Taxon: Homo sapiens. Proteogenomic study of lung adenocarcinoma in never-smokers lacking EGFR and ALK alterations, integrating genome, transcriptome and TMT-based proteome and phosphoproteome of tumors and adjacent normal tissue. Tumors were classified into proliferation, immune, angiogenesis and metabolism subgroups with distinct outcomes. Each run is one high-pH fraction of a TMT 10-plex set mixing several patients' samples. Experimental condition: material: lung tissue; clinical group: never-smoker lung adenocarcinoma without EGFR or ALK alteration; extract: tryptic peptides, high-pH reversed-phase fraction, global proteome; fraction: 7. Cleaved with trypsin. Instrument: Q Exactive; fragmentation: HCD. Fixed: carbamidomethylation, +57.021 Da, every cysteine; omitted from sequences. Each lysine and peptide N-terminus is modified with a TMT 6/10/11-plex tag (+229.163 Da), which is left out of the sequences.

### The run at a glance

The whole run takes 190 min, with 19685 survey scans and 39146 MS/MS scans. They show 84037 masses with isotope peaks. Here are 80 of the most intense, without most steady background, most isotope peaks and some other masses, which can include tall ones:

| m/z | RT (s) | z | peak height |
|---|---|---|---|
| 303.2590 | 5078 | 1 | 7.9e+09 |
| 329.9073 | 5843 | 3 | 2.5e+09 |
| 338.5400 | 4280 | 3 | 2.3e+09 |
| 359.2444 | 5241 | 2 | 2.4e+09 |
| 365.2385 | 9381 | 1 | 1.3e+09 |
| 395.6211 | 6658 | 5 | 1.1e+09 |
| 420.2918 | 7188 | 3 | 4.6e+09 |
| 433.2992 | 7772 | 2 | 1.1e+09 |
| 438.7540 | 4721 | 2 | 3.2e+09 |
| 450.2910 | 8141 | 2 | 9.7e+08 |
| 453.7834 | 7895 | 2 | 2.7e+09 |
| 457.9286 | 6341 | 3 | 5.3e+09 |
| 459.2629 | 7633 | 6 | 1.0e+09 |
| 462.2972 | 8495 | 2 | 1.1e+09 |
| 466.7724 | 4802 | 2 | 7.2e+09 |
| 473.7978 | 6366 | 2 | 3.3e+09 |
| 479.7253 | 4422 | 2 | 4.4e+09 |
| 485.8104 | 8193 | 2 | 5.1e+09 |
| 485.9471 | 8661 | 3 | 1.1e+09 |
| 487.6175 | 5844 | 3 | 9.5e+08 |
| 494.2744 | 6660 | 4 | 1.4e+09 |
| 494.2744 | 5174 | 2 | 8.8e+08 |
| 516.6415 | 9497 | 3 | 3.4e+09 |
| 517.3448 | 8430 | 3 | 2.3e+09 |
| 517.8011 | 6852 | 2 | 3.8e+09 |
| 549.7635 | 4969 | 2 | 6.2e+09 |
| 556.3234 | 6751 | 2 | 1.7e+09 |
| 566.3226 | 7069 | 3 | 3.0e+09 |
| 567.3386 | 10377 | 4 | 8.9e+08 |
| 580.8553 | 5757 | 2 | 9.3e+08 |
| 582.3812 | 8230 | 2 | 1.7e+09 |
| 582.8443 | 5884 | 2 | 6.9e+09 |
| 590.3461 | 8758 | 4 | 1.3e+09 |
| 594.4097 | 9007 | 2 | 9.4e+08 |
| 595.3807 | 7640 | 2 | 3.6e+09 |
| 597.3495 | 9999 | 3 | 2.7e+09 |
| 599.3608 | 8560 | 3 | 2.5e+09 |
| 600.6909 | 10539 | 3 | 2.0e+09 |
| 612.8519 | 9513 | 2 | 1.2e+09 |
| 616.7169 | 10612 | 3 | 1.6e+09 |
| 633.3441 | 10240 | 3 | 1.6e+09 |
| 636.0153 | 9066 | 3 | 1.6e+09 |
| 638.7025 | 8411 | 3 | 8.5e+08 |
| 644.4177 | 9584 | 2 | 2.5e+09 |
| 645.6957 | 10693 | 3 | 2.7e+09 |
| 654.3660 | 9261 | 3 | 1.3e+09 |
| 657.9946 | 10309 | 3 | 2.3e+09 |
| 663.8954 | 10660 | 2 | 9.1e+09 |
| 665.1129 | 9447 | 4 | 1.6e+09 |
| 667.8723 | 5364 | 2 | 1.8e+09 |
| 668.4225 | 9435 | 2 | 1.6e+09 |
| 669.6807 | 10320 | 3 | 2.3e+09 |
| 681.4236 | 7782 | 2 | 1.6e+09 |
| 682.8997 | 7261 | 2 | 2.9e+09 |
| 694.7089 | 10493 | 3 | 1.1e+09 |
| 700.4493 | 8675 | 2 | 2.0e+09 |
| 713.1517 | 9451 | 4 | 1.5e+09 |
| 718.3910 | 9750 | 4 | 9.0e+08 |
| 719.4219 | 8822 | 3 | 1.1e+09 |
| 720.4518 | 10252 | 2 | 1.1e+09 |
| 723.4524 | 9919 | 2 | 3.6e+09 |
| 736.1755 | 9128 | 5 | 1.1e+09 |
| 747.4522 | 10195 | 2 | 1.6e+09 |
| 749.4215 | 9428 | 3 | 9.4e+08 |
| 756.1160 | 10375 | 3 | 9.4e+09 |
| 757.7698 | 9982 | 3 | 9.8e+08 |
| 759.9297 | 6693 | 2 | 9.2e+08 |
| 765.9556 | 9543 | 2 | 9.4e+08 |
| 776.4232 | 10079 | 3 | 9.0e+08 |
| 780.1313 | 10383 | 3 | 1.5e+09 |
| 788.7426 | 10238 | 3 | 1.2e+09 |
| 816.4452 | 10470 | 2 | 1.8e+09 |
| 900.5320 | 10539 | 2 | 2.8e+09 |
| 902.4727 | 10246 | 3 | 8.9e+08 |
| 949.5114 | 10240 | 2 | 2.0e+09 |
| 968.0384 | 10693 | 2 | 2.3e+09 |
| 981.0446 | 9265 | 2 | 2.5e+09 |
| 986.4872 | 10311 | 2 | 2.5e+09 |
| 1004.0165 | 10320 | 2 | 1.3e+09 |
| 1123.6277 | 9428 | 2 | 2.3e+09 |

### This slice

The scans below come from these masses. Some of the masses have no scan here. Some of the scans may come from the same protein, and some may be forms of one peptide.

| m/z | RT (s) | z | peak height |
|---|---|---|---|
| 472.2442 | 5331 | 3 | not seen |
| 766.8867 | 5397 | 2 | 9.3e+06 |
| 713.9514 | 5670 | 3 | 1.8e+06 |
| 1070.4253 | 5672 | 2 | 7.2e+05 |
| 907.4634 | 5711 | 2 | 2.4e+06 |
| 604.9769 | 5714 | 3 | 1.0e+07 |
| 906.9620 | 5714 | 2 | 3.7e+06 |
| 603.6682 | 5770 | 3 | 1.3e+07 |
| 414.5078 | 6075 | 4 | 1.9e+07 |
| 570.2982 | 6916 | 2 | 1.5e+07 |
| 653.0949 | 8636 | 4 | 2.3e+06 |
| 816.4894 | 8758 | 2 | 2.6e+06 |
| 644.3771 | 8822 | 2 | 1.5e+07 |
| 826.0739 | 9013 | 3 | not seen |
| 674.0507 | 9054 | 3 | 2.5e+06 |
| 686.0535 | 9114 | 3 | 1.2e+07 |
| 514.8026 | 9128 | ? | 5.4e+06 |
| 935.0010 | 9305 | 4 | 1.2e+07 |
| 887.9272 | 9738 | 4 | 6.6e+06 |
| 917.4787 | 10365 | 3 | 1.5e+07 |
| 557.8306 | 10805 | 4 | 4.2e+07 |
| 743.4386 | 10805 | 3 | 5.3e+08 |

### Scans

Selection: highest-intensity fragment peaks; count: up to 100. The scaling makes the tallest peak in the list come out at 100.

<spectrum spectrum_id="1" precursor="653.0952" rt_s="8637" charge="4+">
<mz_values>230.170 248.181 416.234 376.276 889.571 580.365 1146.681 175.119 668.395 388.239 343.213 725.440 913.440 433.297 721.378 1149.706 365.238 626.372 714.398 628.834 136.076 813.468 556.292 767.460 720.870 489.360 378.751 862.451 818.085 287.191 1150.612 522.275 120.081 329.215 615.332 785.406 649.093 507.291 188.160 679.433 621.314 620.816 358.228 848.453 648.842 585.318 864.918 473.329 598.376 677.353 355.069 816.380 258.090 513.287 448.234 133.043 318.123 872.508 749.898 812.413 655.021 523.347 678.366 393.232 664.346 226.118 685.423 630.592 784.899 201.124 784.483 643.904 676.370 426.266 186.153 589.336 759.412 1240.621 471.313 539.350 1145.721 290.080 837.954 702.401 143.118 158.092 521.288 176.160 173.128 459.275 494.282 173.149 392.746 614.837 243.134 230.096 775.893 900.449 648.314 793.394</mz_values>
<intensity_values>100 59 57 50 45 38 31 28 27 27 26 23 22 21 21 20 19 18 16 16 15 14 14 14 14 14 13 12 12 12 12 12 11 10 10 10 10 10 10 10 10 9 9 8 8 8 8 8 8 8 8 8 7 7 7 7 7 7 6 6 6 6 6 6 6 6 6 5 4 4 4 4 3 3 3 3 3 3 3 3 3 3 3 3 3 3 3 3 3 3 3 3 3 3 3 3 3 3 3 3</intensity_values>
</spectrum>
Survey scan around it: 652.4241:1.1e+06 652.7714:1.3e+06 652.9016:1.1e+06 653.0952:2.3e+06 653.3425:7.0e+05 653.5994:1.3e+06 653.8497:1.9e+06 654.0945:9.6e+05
Match: GRLEVPCQSLEAYAELCRAR at M+2 (prob. 80%)
Source protein: Mucin-5B (MUC5B, Q9HC84), if the peptide is right
Ion assignments:
imm C(cam): 133.043
imm Y: 136.076
y1-NH3: 158.092
y1: 175.119
whole tag: 230.170
b1: 287.191
b4++: 343.213
b5++: 392.746
b2-NH3: 426.266
b7++: 521.288
b3-NH3: 539.350
b8++: 585.318
b9++: 628.834
b4-NH3: 668.395
b10-H2O++: 676.370
b4: 685.423
b11++: 749.898
b5-NH3: 767.460
b5: 784.483

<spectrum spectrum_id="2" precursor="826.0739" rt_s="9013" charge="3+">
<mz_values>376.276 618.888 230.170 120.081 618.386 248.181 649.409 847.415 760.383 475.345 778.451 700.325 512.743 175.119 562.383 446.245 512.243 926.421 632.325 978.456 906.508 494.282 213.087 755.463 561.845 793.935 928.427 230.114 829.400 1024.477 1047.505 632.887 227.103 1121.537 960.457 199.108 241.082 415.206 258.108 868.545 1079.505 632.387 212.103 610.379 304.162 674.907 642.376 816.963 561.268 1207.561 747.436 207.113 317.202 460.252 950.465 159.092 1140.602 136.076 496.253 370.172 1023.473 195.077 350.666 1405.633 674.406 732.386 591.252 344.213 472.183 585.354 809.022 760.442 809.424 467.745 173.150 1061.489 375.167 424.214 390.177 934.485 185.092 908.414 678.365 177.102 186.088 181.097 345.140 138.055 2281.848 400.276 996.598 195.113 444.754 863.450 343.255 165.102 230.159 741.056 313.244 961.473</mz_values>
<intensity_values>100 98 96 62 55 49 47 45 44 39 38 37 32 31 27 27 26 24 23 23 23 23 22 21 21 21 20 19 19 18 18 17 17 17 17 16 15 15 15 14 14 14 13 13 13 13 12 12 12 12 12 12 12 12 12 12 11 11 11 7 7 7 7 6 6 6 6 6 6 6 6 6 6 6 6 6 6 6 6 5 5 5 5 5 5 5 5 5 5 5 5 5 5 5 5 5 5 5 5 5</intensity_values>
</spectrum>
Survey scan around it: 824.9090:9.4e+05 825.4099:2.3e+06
Match: SEWQSMTQESFQESSVK (prob. 99%)
Source protein: SUN domain-containing protein 2 (SUN2, Q9UH99)
Ion assignments:
imm F: 120.081
imm W: 159.092
whole tag: 230.170
b1: 317.202
internal QES: 345.140
y1: 376.276
y6-H2O++: 444.754
b2: 446.245
y2: 475.345
b3: 632.325
y4-NH3: 632.387
y4: 649.409
a4: 732.386
b4: 760.383
y5-H2O: 760.442
y5: 778.451
b5-H2O: 829.400
b5: 847.415
y6: 906.508
a6: 950.465
b6: 978.456
b7-H2O: 1061.489
b7: 1079.505
y8: 1140.602
b8: 1207.561
b10-H2O: 1405.633

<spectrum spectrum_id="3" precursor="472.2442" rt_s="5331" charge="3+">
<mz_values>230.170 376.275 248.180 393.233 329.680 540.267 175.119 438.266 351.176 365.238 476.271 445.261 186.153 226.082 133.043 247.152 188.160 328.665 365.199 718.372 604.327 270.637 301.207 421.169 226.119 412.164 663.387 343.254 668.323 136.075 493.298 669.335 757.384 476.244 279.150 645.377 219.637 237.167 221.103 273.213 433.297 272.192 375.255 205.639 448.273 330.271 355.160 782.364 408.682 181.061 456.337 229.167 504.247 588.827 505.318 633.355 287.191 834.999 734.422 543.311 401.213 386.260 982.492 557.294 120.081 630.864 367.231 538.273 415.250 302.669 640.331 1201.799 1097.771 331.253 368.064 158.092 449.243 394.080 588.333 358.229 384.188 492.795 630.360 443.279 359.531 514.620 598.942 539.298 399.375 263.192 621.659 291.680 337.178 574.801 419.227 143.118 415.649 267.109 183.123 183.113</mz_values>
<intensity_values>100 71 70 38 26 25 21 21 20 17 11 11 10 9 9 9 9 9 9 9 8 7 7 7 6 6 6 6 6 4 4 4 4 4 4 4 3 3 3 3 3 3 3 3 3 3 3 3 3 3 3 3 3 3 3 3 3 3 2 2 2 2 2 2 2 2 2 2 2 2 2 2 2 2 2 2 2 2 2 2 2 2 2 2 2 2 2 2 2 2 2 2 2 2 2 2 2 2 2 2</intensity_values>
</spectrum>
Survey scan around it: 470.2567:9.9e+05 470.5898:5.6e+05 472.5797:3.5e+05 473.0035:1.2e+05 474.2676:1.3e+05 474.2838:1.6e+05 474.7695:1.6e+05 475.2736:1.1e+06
Match: YM(ox)QNCPK (prob. 98%)
Source protein: Mucin-5B (MUC5B, Q9HC84)
Ion assignments:
imm C(cam): 133.043
imm Y: 136.075
whole tag: 230.170
y2++: 237.167
a1: 365.238
y1: 376.275
b1: 393.233
b2-CH4SO: 476.271
b2: 540.267
b3-CH4SO: 604.327
y3: 633.355
a3: 640.331
b3: 668.323
b4-CH4SO: 718.372
b4: 782.364

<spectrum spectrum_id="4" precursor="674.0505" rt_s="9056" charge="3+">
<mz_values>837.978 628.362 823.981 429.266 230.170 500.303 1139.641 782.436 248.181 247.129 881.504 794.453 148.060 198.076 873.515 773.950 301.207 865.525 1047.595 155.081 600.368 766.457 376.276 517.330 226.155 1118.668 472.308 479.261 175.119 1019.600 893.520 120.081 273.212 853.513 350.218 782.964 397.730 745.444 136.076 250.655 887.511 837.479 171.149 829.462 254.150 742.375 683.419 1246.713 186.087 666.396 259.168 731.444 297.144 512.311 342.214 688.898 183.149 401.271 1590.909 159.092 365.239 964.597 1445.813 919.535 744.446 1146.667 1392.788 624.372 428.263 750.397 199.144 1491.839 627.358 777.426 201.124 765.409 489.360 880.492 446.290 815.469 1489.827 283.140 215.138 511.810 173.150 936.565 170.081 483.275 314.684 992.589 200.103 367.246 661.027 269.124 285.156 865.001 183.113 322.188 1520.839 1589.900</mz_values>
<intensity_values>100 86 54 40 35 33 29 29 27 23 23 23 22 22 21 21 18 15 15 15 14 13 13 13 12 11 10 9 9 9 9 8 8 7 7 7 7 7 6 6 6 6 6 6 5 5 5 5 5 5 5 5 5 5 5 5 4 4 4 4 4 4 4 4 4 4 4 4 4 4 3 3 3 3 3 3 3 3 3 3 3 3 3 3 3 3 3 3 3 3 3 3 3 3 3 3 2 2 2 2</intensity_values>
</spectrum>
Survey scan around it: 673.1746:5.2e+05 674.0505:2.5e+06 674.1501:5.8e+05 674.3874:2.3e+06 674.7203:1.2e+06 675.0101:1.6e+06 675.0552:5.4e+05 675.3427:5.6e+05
Match: AQAQPGVPLRELGQVVE (prob. 99%)
Source protein: Mucin-5B (MUC5B, Q9HC84)
Ion assignments:
y1: 148.060
internal PG: 155.081
internal VV-CO: 171.149
internal GQ: 186.087
internal VV: 199.144
internal QA: 200.103
whole tag: 230.170
y2: 247.129
internal PGV: 254.150
a1: 273.212
internal QPG: 283.140
internal GQV: 285.156
b1: 301.207
internal PLR: 367.246
a2: 401.271
b2: 429.266
a3: 472.308
b3-NH3: 483.275
b3: 500.303
a4: 600.368
b10++: 624.372
b4: 628.362
internal PLRELG: 666.396
b11++: 688.898
b12++: 745.444
b6-NH3: 765.409
b13++: 773.950
b6: 782.436
b14-NH3++: 829.462
b14++: 837.978
a7: 853.513
b7: 881.504
b15++: 887.511
y10: 1139.641
y13: 1392.788
y14: 1520.839

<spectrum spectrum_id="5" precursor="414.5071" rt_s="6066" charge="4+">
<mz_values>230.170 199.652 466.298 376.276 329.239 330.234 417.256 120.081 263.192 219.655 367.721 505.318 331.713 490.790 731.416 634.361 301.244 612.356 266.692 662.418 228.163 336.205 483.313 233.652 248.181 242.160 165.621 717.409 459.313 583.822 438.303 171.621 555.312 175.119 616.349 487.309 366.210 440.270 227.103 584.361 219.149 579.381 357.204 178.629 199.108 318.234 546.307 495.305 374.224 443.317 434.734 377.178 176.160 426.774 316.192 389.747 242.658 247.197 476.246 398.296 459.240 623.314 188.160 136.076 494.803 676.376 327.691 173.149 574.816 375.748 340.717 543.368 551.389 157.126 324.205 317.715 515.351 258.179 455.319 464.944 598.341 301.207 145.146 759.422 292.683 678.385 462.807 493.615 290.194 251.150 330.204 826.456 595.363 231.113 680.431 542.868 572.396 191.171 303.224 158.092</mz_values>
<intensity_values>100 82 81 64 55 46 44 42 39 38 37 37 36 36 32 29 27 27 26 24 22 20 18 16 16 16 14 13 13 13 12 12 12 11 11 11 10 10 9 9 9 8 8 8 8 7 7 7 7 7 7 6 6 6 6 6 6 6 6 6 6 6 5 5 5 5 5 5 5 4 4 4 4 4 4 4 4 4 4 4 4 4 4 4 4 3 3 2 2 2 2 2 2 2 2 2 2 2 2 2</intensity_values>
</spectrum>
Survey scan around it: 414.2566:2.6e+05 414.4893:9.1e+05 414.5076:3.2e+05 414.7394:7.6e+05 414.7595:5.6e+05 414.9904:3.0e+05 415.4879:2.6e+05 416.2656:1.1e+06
Match: VHLVGQGAFRALR at M+2 (prob. 40%)
Source protein: GH3 domain-containing protein (GHDC, Q8N2G8), if the peptide is right
Ion assignments:
imm F: 120.081
y1-NH3: 158.092
y1: 175.119
whole tag: 230.170
b2++: 233.652
b3++: 290.194
a1: 301.244
b1: 329.239
a2: 438.303
b2: 466.298
a3: 551.389
b3: 579.381

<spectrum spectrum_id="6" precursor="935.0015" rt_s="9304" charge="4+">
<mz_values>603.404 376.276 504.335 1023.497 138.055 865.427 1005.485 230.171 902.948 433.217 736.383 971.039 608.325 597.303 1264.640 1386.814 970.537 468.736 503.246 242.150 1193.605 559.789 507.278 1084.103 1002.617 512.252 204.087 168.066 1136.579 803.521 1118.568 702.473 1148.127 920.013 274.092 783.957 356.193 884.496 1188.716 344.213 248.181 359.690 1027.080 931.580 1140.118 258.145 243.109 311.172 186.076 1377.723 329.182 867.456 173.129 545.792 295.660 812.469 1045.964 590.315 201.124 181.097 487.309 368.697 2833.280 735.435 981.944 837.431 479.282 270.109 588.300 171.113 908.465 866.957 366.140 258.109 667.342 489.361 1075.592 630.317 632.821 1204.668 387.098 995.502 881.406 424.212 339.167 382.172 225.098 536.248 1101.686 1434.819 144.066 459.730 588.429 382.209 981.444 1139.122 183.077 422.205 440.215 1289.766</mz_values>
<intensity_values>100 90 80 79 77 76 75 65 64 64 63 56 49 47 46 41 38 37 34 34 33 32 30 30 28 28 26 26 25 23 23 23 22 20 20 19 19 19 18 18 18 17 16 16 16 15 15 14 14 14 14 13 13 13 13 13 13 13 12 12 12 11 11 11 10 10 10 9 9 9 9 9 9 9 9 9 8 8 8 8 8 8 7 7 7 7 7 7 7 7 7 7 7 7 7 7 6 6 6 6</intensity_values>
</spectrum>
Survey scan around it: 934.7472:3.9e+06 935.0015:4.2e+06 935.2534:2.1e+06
Match: NYTQEASLGALQNLTAGSGPM(ox)PTSVAQTVVQK at M+1 (prob. 70%) / NYTQEASLGALQNLTAGSGP(ox)MPTSVAQTVVQK at M+1 (prob. 15%)
Too few site-determining ions to place the modification firmly.
Source protein: Plakophilin-2 (PKP2, Q99959)
Ion assignments for the leading candidate:
internal LG: 171.113
internal SL-CO: 173.129
internal SL: 201.124
whole tag: 230.171
internal LQ: 242.150
internal QN: 243.109
internal QE: 258.109
internal SLG: 258.145
internal NLT-H2O: 311.172
internal NLT: 329.182
b1: 344.213
internal LQN: 356.193
y1: 376.276
a2: 479.282
y2-NH3: 487.309
y2: 504.335
b2: 507.278
b3-H2O: 590.315
y3: 603.404
b3: 608.325
y4: 702.473
b4: 736.383
y5: 803.521
a5: 837.431
b5: 865.427
y6: 931.580
a7: 995.502
y7: 1002.617
b7-H2O: 1005.485
b7: 1023.497
y8: 1101.686
b8-H2O: 1118.568
b8: 1136.579
y9: 1188.716
b9: 1193.605
b10: 1264.640
y10: 1289.766
b11: 1377.723
y11: 1386.814

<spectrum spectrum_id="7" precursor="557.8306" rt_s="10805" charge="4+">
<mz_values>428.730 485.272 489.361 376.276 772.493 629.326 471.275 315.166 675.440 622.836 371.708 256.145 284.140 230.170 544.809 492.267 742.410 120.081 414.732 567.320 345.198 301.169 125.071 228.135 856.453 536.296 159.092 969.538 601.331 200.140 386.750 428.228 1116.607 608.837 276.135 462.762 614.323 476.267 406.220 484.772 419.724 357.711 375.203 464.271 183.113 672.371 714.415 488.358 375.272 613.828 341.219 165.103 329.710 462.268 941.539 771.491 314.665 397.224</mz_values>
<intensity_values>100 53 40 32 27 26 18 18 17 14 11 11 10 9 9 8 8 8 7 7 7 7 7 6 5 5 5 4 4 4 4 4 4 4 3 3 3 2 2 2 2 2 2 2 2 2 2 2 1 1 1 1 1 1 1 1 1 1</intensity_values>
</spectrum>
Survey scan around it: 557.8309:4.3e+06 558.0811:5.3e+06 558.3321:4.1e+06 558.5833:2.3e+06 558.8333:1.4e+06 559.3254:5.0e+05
Match: DFHINLFQVLPWLK (prob. 99%)
Source protein: Complement factor B (CFB, P00751)
Ion assignments:
imm F: 120.081
imm W: 159.092
internal IN-CO: 200.140
internal IN: 228.135
whole tag: 230.170
internal PW-CO: 256.145
internal FQ: 276.135
internal PW: 284.140
b3++: 315.166
y3-NH3++: 329.710
internal INL: 341.219
b1: 345.198
b4++: 371.708
internal NLF: 375.203
y1: 376.276
y4++: 386.750
internal LPW: 397.224
b5-H2O++: 419.724
b5++: 428.730
a2: 464.271
b6-H2O++: 476.267
b6++: 485.272
y2: 489.361
b2: 492.267
a3: 601.331
b8-H2O++: 613.828
b8-NH3++: 614.323
b8++: 622.836
b3: 629.326
b9++: 672.371
y3: 675.440
a4: 714.415
b4: 742.410
y4: 772.493
b5: 856.453
a6: 941.539
b6: 969.538
b7: 1116.607

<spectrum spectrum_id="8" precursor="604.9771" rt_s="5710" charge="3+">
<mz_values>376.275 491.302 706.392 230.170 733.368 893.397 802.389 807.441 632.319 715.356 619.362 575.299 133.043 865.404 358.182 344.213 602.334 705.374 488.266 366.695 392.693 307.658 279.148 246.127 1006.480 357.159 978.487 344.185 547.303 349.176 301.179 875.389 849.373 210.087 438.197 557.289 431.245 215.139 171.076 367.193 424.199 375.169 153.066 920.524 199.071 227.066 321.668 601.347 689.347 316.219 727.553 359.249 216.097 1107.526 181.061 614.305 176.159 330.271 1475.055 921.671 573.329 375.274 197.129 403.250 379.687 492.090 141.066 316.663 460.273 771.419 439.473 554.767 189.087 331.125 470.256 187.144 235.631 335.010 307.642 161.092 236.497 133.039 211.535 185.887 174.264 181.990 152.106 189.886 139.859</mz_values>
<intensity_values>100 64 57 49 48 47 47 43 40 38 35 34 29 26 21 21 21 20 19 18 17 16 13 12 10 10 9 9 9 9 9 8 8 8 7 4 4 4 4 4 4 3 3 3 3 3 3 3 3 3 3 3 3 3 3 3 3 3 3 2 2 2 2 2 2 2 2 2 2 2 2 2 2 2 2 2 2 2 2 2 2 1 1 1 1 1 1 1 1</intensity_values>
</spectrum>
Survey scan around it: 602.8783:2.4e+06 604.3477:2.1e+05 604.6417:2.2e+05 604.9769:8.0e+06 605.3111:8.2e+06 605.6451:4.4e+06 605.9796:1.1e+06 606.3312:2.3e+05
Match: NSGSGTCLTSQDK (prob. 99%)
Source protein: Polypeptide N-acetylgalactosaminyltransferase 6 (GALNT6, Q8NCL4)
Ion assignments:
imm C(cam): 133.043
internal TS-CO: 161.092
internal TS-H2O: 171.076
internal LT-CO: 187.144
internal TS: 189.087
internal LT-H2O: 197.129
internal LT: 215.139
internal SQ: 216.097
whole tag: 230.170
y3-H2O++: 301.179
a1: 316.219
internal SQD: 331.125
b1: 344.213
internal TCL-H2O: 357.159
y1-NH3: 359.249
internal TCL: 375.169
y1: 376.275
a2: 403.250
b2: 431.245
a3: 460.273
b3-H2O: 470.256
b3: 488.266
y2: 491.302
a4: 547.303
b4-H2O: 557.289
b4: 575.299
y3-H2O: 601.347
y3-NH3: 602.334
b5-H2O: 614.305
y3: 619.362
b5: 632.319
a6: 705.374
y4: 706.392
b6-H2O: 715.356
b6: 733.368
y5: 807.441
a7: 865.404
b7-H2O: 875.389
b7: 893.397
y6: 920.524
a8: 978.487
b8: 1006.480
b9: 1107.526

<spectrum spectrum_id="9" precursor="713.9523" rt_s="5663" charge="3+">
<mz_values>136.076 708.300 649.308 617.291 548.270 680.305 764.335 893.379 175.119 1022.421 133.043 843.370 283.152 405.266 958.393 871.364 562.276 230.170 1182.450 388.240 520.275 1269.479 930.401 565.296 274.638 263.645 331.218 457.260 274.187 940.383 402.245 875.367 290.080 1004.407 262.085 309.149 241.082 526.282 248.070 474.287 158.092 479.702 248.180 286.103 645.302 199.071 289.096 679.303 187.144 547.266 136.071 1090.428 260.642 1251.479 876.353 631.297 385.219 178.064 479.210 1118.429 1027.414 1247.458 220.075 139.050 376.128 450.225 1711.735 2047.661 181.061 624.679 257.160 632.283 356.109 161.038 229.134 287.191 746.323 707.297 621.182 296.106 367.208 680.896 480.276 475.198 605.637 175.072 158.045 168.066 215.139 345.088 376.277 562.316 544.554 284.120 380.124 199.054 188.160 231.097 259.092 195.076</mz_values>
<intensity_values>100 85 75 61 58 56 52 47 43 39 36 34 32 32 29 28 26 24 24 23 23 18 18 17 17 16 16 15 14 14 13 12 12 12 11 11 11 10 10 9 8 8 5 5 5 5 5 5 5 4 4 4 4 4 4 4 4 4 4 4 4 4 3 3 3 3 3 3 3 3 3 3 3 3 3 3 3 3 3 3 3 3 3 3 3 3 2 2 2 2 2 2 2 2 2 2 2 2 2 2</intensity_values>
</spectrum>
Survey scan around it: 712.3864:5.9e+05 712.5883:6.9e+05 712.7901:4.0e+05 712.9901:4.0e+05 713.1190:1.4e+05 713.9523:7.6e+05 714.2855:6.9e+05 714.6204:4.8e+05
Match: TGCCYSCEEDSCQVR (prob. 99%)
Source protein: Mucin-5B (MUC5B, Q9HC84)
Ion assignments:
imm C(cam): 133.043
imm Y: 136.076
y1-NH3: 158.092
y1: 175.119
internal SC-CO: 220.075
whole tag: 230.170
internal EE-CO: 231.097
internal EE-H2O: 241.082
internal SC: 248.070
y2-NH3: 257.160
internal EE: 259.092
internal CE-CO: 262.085
y2: 274.187
internal CQ: 289.096
internal CE: 290.080
b1: 331.218
internal SCQ: 376.128
y3-NH3: 385.219
b2: 388.240
y3: 402.245
internal SCQV: 475.198
a3: 520.275
b3: 548.270
y4: 562.276
y5-H2O: 631.297
y5-NH3: 632.283
y5: 649.308
a4: 680.305
b4: 708.300
y6-H2O: 746.323
y6: 764.335
a5: 843.370
b5: 871.364
y7-H2O: 875.367
y7-NH3: 876.353
y7: 893.379
a6: 930.401
b6-H2O: 940.383
b6: 958.393
y8-H2O: 1004.407
y8: 1022.421
a7: 1090.428
b7: 1118.429
y9: 1182.450
b8: 1247.458
y10-H2O: 1251.479
y10: 1269.479

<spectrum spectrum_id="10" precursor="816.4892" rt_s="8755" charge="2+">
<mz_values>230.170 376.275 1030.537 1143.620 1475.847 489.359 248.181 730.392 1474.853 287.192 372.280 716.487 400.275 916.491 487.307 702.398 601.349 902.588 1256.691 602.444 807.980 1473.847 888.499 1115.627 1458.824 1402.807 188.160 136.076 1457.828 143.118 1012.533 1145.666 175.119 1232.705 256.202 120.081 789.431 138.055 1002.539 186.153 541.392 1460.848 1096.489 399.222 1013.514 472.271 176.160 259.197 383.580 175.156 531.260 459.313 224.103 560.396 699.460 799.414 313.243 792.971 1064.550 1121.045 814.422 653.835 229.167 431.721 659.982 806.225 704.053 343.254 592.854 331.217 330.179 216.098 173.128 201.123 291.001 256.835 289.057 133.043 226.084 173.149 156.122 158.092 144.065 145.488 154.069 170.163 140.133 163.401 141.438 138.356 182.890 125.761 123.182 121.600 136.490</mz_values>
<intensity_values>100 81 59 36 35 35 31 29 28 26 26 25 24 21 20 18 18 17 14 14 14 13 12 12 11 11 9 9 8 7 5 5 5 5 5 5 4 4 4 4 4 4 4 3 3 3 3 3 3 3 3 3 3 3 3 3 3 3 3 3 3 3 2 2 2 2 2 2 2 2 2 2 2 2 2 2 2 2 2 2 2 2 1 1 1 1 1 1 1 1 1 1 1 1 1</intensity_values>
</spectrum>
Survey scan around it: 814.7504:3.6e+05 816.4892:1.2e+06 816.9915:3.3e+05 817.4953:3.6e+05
Match: GLSNESVNLLK (prob. 99%)
Source protein: eIF-2-alpha kinase GCN2 (EIF2AK4, Q9P2K8)
Ion assignments:
internal LS-CO: 173.128
internal LS: 201.123
whole tag: 230.170
a1: 259.197
b1: 287.192
a2: 372.280
y1: 376.275
b2: 400.275
a3: 459.313
b3: 487.307
y2: 489.359
b4: 601.349
y3: 602.444
y4-NH3: 699.460
a5: 702.398
y4: 716.487
b5: 730.392
b6-H2O: 799.414
parent-NH3++: 807.980
a7: 888.499
y6: 902.588
b7: 916.491
a8: 1002.539
b8-H2O: 1012.533
b8-NH3: 1013.514
b8: 1030.537
a9: 1115.627
b9: 1143.620
y8: 1145.666
y9: 1232.705

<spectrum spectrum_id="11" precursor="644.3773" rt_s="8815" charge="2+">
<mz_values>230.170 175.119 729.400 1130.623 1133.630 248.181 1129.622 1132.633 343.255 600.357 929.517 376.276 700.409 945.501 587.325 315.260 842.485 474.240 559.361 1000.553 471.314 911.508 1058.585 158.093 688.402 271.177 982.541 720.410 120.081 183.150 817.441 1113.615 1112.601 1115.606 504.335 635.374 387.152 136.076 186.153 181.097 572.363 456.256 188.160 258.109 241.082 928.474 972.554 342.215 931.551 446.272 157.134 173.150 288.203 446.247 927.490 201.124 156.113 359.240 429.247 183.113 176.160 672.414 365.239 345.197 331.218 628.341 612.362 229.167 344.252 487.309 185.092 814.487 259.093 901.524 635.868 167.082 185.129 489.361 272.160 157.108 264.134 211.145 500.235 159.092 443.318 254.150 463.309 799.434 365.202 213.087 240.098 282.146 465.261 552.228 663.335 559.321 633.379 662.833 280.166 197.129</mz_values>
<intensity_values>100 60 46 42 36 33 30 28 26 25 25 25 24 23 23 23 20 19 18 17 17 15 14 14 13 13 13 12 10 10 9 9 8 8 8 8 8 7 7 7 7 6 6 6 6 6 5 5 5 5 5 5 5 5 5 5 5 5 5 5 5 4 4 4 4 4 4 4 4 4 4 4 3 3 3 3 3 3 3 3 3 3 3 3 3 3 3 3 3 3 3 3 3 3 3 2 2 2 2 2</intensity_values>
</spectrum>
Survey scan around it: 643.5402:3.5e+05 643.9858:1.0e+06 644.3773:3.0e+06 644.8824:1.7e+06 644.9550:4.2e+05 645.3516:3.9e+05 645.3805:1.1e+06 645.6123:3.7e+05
Match: IQEELSALR (prob. 99%)
Source protein: SUN domain-containing protein 2 (SUN2, Q9UH99)
Ion assignments:
y1-H2O: 157.108
internal AL-CO: 157.134
y1-NH3: 158.093
y1: 175.119
internal LS-H2O: 183.113
internal AL: 185.129
internal LS: 201.124
whole tag: 230.170
internal QE-H2O: 240.098
internal EE-H2O: 241.082
internal LSA-H2O: 254.150
internal QE: 258.109
internal EE: 259.093
y2-NH3: 271.177
internal LSA: 272.160
y2: 288.203
a1: 315.260
y3-NH3: 342.215
b1: 343.255
y3: 359.240
internal QEE: 387.152
y4-NH3: 429.247
a2: 443.318
y4: 446.272
b2: 471.314
internal QEEL: 500.235
y5: 559.361
a3: 572.363
b3: 600.357
parent-H2O++: 635.374
parent-NH3++: 635.868
y6: 688.402
b4: 729.400
y7-H2O: 799.434
a5: 814.487
y7: 817.441
b5: 842.485
a6: 901.524
b6-H2O: 911.508
y8-H2O: 927.490
y8-NH3: 928.474
b6: 929.517
y8: 945.501
a7: 972.554
b7-H2O: 982.541
b7: 1000.553

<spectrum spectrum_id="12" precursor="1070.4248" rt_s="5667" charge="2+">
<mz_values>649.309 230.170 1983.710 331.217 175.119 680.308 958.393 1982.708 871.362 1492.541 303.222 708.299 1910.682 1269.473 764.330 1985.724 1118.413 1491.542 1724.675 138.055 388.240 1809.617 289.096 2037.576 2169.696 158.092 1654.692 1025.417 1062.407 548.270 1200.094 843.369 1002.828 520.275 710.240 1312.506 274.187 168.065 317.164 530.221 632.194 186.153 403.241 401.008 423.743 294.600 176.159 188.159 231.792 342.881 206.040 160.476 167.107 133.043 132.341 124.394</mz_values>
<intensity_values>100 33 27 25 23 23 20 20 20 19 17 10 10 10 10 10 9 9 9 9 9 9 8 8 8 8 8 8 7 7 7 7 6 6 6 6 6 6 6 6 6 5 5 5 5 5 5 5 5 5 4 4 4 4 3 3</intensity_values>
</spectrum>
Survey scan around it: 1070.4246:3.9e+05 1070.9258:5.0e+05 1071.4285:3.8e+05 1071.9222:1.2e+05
The same neutral mass as scan 9, in a different charge state and at about the same time. Shared peaks include that scan's b5, b6, b7, y1, y2, y5, y6 and y10.
Match: TGCCYSCEEDSCQVR (prob. 99%)
Source protein: Mucin-5B (MUC5B, Q9HC84)
Ion assignments:
imm C(cam): 133.043
y1-NH3: 158.092
y1: 175.119
whole tag: 230.170
y2: 274.187
internal CQ: 289.096
a1: 303.222
b1: 331.217
b2: 388.240
a3: 520.275
b3: 548.270
y5: 649.309
a4: 680.308
b4: 708.299
y6: 764.330
a5: 843.369
b5: 871.362
b6: 958.393
b7: 1118.413
y10: 1269.473
b10: 1491.542
y14: 1809.617

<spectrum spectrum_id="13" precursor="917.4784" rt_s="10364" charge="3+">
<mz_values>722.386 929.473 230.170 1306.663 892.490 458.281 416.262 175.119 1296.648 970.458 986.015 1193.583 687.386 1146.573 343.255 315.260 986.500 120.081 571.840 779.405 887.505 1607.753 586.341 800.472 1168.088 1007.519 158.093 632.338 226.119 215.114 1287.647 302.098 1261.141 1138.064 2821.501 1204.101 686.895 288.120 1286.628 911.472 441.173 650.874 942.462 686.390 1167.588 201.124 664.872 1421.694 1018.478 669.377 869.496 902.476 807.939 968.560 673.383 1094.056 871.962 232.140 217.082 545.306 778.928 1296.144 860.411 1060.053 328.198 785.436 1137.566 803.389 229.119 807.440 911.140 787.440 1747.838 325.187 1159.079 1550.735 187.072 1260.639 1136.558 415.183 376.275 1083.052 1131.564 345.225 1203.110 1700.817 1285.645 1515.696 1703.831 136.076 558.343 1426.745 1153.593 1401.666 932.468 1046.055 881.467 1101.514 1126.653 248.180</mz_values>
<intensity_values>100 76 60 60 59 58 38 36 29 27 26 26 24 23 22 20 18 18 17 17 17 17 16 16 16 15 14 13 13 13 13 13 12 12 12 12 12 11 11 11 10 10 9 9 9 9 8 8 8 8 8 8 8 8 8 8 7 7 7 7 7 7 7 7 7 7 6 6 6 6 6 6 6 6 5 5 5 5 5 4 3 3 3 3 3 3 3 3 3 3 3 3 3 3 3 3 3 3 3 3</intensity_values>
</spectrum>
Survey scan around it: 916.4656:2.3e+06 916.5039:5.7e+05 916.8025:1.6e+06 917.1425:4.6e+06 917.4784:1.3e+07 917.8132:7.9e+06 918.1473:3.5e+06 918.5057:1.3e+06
Match: LDQTLSVRGEDIGEDLFSEALGR at M+1 (prob. 99%)
Source protein: GH3 domain-containing protein (GHDC, Q8N2G8)
Ion assignments:
imm F: 120.081
y1-NH3: 158.093
y1: 175.119
internal GE: 187.072
internal LS: 201.124
y2-NH3: 215.114
internal SE: 217.082
internal DI: 229.119
whole tag: 230.170
y2: 232.140
internal SEA: 288.120
internal GED: 302.098
a1: 315.260
y3-NH3: 328.198
b1: 343.255
y3: 345.225
internal GEDI: 415.183
y4: 416.262
b2: 458.281
y5: 545.306
a3: 558.343
b8++: 571.840
b3: 586.341
y6: 632.338
b10++: 664.872
b4-H2O: 669.377
b4: 687.386
b11++: 722.386
b12++: 778.928
y7: 779.405
b5: 800.472
b13++: 807.440
b13++ iso1: 807.939
b6-H2O: 869.496
b14++: 871.962
b6: 887.505
y8: 892.490
parent-H2O+++: 911.140
parent-NH3+++: 911.472
b15++: 929.473
b7-H2O: 968.560
b16++: 986.015
y9: 1007.519
b18-H2O++: 1094.056
y10: 1136.558
y21-H2O++: 1137.566
y21-NH3++: 1138.064
y21++: 1146.573
b19-NH3++: 1159.079
b19++: 1167.588
b19++ iso1: 1168.088
y11: 1193.583
b20++: 1203.110
y22++: 1204.101
y12: 1306.663
y13: 1421.694
b11-NH3: 1426.745
y14: 1550.735
y15: 1607.753

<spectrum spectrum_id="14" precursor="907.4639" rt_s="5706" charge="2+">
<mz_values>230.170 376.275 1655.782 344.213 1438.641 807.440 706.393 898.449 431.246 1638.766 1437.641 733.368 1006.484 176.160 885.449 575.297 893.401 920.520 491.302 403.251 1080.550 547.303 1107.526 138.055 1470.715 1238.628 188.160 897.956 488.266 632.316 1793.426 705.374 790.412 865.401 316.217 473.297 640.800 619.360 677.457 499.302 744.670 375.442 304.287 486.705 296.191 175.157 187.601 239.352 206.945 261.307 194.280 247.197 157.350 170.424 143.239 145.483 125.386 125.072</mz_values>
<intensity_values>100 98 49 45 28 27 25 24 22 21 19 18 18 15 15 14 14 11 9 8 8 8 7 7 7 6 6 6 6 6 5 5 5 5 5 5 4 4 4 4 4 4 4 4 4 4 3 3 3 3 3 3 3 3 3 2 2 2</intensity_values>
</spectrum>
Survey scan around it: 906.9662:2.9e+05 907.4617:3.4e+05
Match: NSGSGTCLTSQDK at M+1 (prob. 99%)
Source protein: Polypeptide N-acetylgalactosaminyltransferase 6 (GALNT6, Q8NCL4)
Ion assignments:
whole tag: 230.170
a1: 316.217
b1: 344.213
y1: 376.275
a2: 403.251
b2: 431.246
y2-H2O: 473.297
b3: 488.266
y2: 491.302
a4: 547.303
b4: 575.297
y3: 619.360
b5: 632.316
a6: 705.374
y4: 706.393
b6: 733.368
y5-NH3: 790.412
y5: 807.440
a7: 865.401
b7: 893.401
parent-H2O++: 897.956
parent-NH3++: 898.449
y6: 920.520
b8: 1006.484
y7: 1080.550
b9: 1107.526
y9: 1238.628
b12: 1437.641
b12 iso1: 1438.641

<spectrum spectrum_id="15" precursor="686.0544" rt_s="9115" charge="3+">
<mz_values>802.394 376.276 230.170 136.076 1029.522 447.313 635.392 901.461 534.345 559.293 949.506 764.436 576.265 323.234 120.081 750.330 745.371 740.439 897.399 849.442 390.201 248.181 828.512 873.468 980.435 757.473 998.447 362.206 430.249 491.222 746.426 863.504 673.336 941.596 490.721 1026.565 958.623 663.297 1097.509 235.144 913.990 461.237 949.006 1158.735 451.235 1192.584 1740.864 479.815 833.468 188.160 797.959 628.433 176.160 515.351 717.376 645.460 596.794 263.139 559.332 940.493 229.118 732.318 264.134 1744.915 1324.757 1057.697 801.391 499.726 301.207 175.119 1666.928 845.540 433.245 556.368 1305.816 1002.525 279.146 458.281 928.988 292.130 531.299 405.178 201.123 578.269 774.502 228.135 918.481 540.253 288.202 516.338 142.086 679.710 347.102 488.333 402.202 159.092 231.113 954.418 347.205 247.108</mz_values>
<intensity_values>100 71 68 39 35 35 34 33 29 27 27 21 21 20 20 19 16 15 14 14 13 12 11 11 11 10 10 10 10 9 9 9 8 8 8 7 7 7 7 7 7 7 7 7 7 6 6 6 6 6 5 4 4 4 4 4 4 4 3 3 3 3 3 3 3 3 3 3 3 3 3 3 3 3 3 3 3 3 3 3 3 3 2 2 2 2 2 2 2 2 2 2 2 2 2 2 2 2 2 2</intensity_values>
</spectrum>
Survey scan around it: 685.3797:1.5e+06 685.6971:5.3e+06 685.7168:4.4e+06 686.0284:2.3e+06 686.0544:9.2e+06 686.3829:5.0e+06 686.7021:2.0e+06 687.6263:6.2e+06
Match: CADSSFTVLAELRK at M+1 (prob. 90%)
Source protein: Mucin-5B (MUC5B, Q9HC84)
Ion assignments:
imm F: 120.081
whole tag: 230.170
y3++: 323.234
a1: 362.206
y1: 376.276
b1: 390.201
a2: 433.245
b2: 461.237
y6++: 479.815
y2-NH3: 515.351
b3: 576.265
y3-NH3: 628.433
y3: 645.460
b4: 663.297
parent-H2O+++: 679.710
b5-H2O: 732.318
y11++: 740.439
b5: 750.330
y4-NH3: 757.473
y4: 774.502
y12++: 797.959
y5-NH3: 828.512
y13++: 833.468
y5: 845.540
b6: 897.399
y6-NH3: 941.596
y6: 958.623
b7-H2O: 980.435
b7: 998.447
y7: 1057.697
b8: 1097.509
y8: 1158.735
b9-H2O: 1192.584
y9: 1305.816

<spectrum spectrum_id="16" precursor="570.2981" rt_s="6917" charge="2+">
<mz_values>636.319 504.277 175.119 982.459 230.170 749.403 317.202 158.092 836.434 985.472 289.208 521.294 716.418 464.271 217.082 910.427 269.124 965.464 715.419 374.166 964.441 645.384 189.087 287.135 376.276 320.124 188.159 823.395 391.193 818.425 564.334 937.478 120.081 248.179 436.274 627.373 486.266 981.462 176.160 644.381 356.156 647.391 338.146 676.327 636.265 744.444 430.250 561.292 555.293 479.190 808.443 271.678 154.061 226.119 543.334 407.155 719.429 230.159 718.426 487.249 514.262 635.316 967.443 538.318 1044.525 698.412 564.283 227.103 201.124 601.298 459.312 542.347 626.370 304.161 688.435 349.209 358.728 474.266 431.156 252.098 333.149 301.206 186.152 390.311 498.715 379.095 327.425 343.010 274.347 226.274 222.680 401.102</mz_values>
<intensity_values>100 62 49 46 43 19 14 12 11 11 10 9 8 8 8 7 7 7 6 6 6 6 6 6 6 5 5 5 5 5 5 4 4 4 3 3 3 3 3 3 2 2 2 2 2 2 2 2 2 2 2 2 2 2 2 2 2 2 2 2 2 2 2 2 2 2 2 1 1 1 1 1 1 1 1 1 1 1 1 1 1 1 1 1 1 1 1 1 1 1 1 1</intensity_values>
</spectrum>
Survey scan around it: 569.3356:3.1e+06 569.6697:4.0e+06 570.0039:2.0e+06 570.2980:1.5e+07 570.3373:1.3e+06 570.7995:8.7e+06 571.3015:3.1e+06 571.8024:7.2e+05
Match: SFGDISER (prob. 99%)
Source protein: Polypeptide N-acetylgalactosaminyltransferase 6 (GALNT6, Q8NCL4)
Ion assignments:
imm F: 120.081
y1-NH3: 158.092
y1: 175.119
internal SE-CO: 189.087
internal IS: 201.124
internal SE: 217.082
whole tag: 230.170
y2-NH3: 287.135
a1: 289.208
y2: 304.161
b1: 317.202
internal FGD: 320.124
y3-NH3: 374.166
y3: 391.193
a2: 436.274
b2: 464.271
y4-H2O: 486.266
y4-NH3: 487.249
y4: 504.277
b3: 521.294
parent-H2O++: 561.292
y5-H2O: 601.298
b4: 636.319
y6: 676.327
b5: 749.403
a6: 808.443
b6-H2O: 818.425
y7: 823.395
b6: 836.434

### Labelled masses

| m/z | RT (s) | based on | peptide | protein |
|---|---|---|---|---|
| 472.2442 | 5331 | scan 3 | YM(ox)QNCPK | MUC5B |
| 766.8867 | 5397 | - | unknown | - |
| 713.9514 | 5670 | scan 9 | TGCCYSCEEDSCQVR | MUC5B |
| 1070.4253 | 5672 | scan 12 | TGCCYSCEEDSCQVR | MUC5B |
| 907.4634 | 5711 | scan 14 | NSGSGTCLTSQDK at M+1 | GALNT6 |
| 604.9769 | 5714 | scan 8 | NSGSGTCLTSQDK | GALNT6 |
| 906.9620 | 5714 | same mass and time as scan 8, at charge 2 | NSGSGTCLTSQDK | GALNT6 |
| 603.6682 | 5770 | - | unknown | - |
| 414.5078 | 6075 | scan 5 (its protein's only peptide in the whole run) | VHLVGQGAFRALR at M+2 (only a guess) | GHDC, if the peptide is right (rests on one peptide) |
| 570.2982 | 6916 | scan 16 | SFGDISER | GALNT6 |
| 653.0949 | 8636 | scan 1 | GRLEVPCQSLEAYAELCRAR at M+2 (uncertain) | MUC5B, if the peptide is right |
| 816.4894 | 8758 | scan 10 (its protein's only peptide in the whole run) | GLSNESVNLLK | EIF2AK4 (rests on one peptide) |
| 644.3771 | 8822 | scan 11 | IQEELSALR | SUN2 |
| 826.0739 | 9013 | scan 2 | SEWQSMTQESFQESSVK | SUN2 |
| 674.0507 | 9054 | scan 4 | AQAQPGVPLRELGQVVE | MUC5B |
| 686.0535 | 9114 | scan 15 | CADSSFTVLAELRK at M+1 | MUC5B |
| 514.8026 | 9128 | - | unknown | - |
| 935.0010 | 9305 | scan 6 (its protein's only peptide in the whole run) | NYTQEASLGALQNLTAGSGPM(ox)PTSVAQTVVQK at M+1 (site uncertain) | PKP2 (rests on one peptide) |
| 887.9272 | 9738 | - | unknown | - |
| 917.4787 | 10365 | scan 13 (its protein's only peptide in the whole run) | LDQTLSVRGEDIGEDLFSEALGR at M+1 | GHDC (rests on one peptide) |
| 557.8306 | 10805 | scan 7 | DFHINLFQVLPWLK | CFB |
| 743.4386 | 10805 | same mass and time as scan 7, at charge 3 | DFHINLFQVLPWLK | CFB |

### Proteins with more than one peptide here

- Scans 2 and 11: 2 peptides of SUN domain-containing protein 2 (SUN2, Q9UH99). These scans cover residues 355-363 and 393-409 of its 717 residues.
- Scans 3, 4, 9, 12 and 15: 4 peptides of Mucin-5B (MUC5B, Q9HC84). These scans cover residues 455-468, 691-697, 2362-2378 and 5647-5661 of its 5762 residues. Scan 1 may belong here too.
- Scans 8, 14 and 16: 2 peptides of Polypeptide N-acetylgalactosaminyltransferase 6 (GALNT6, Q8NCL4). These scans cover residues 458-465 and 591-603 of its 622 residues.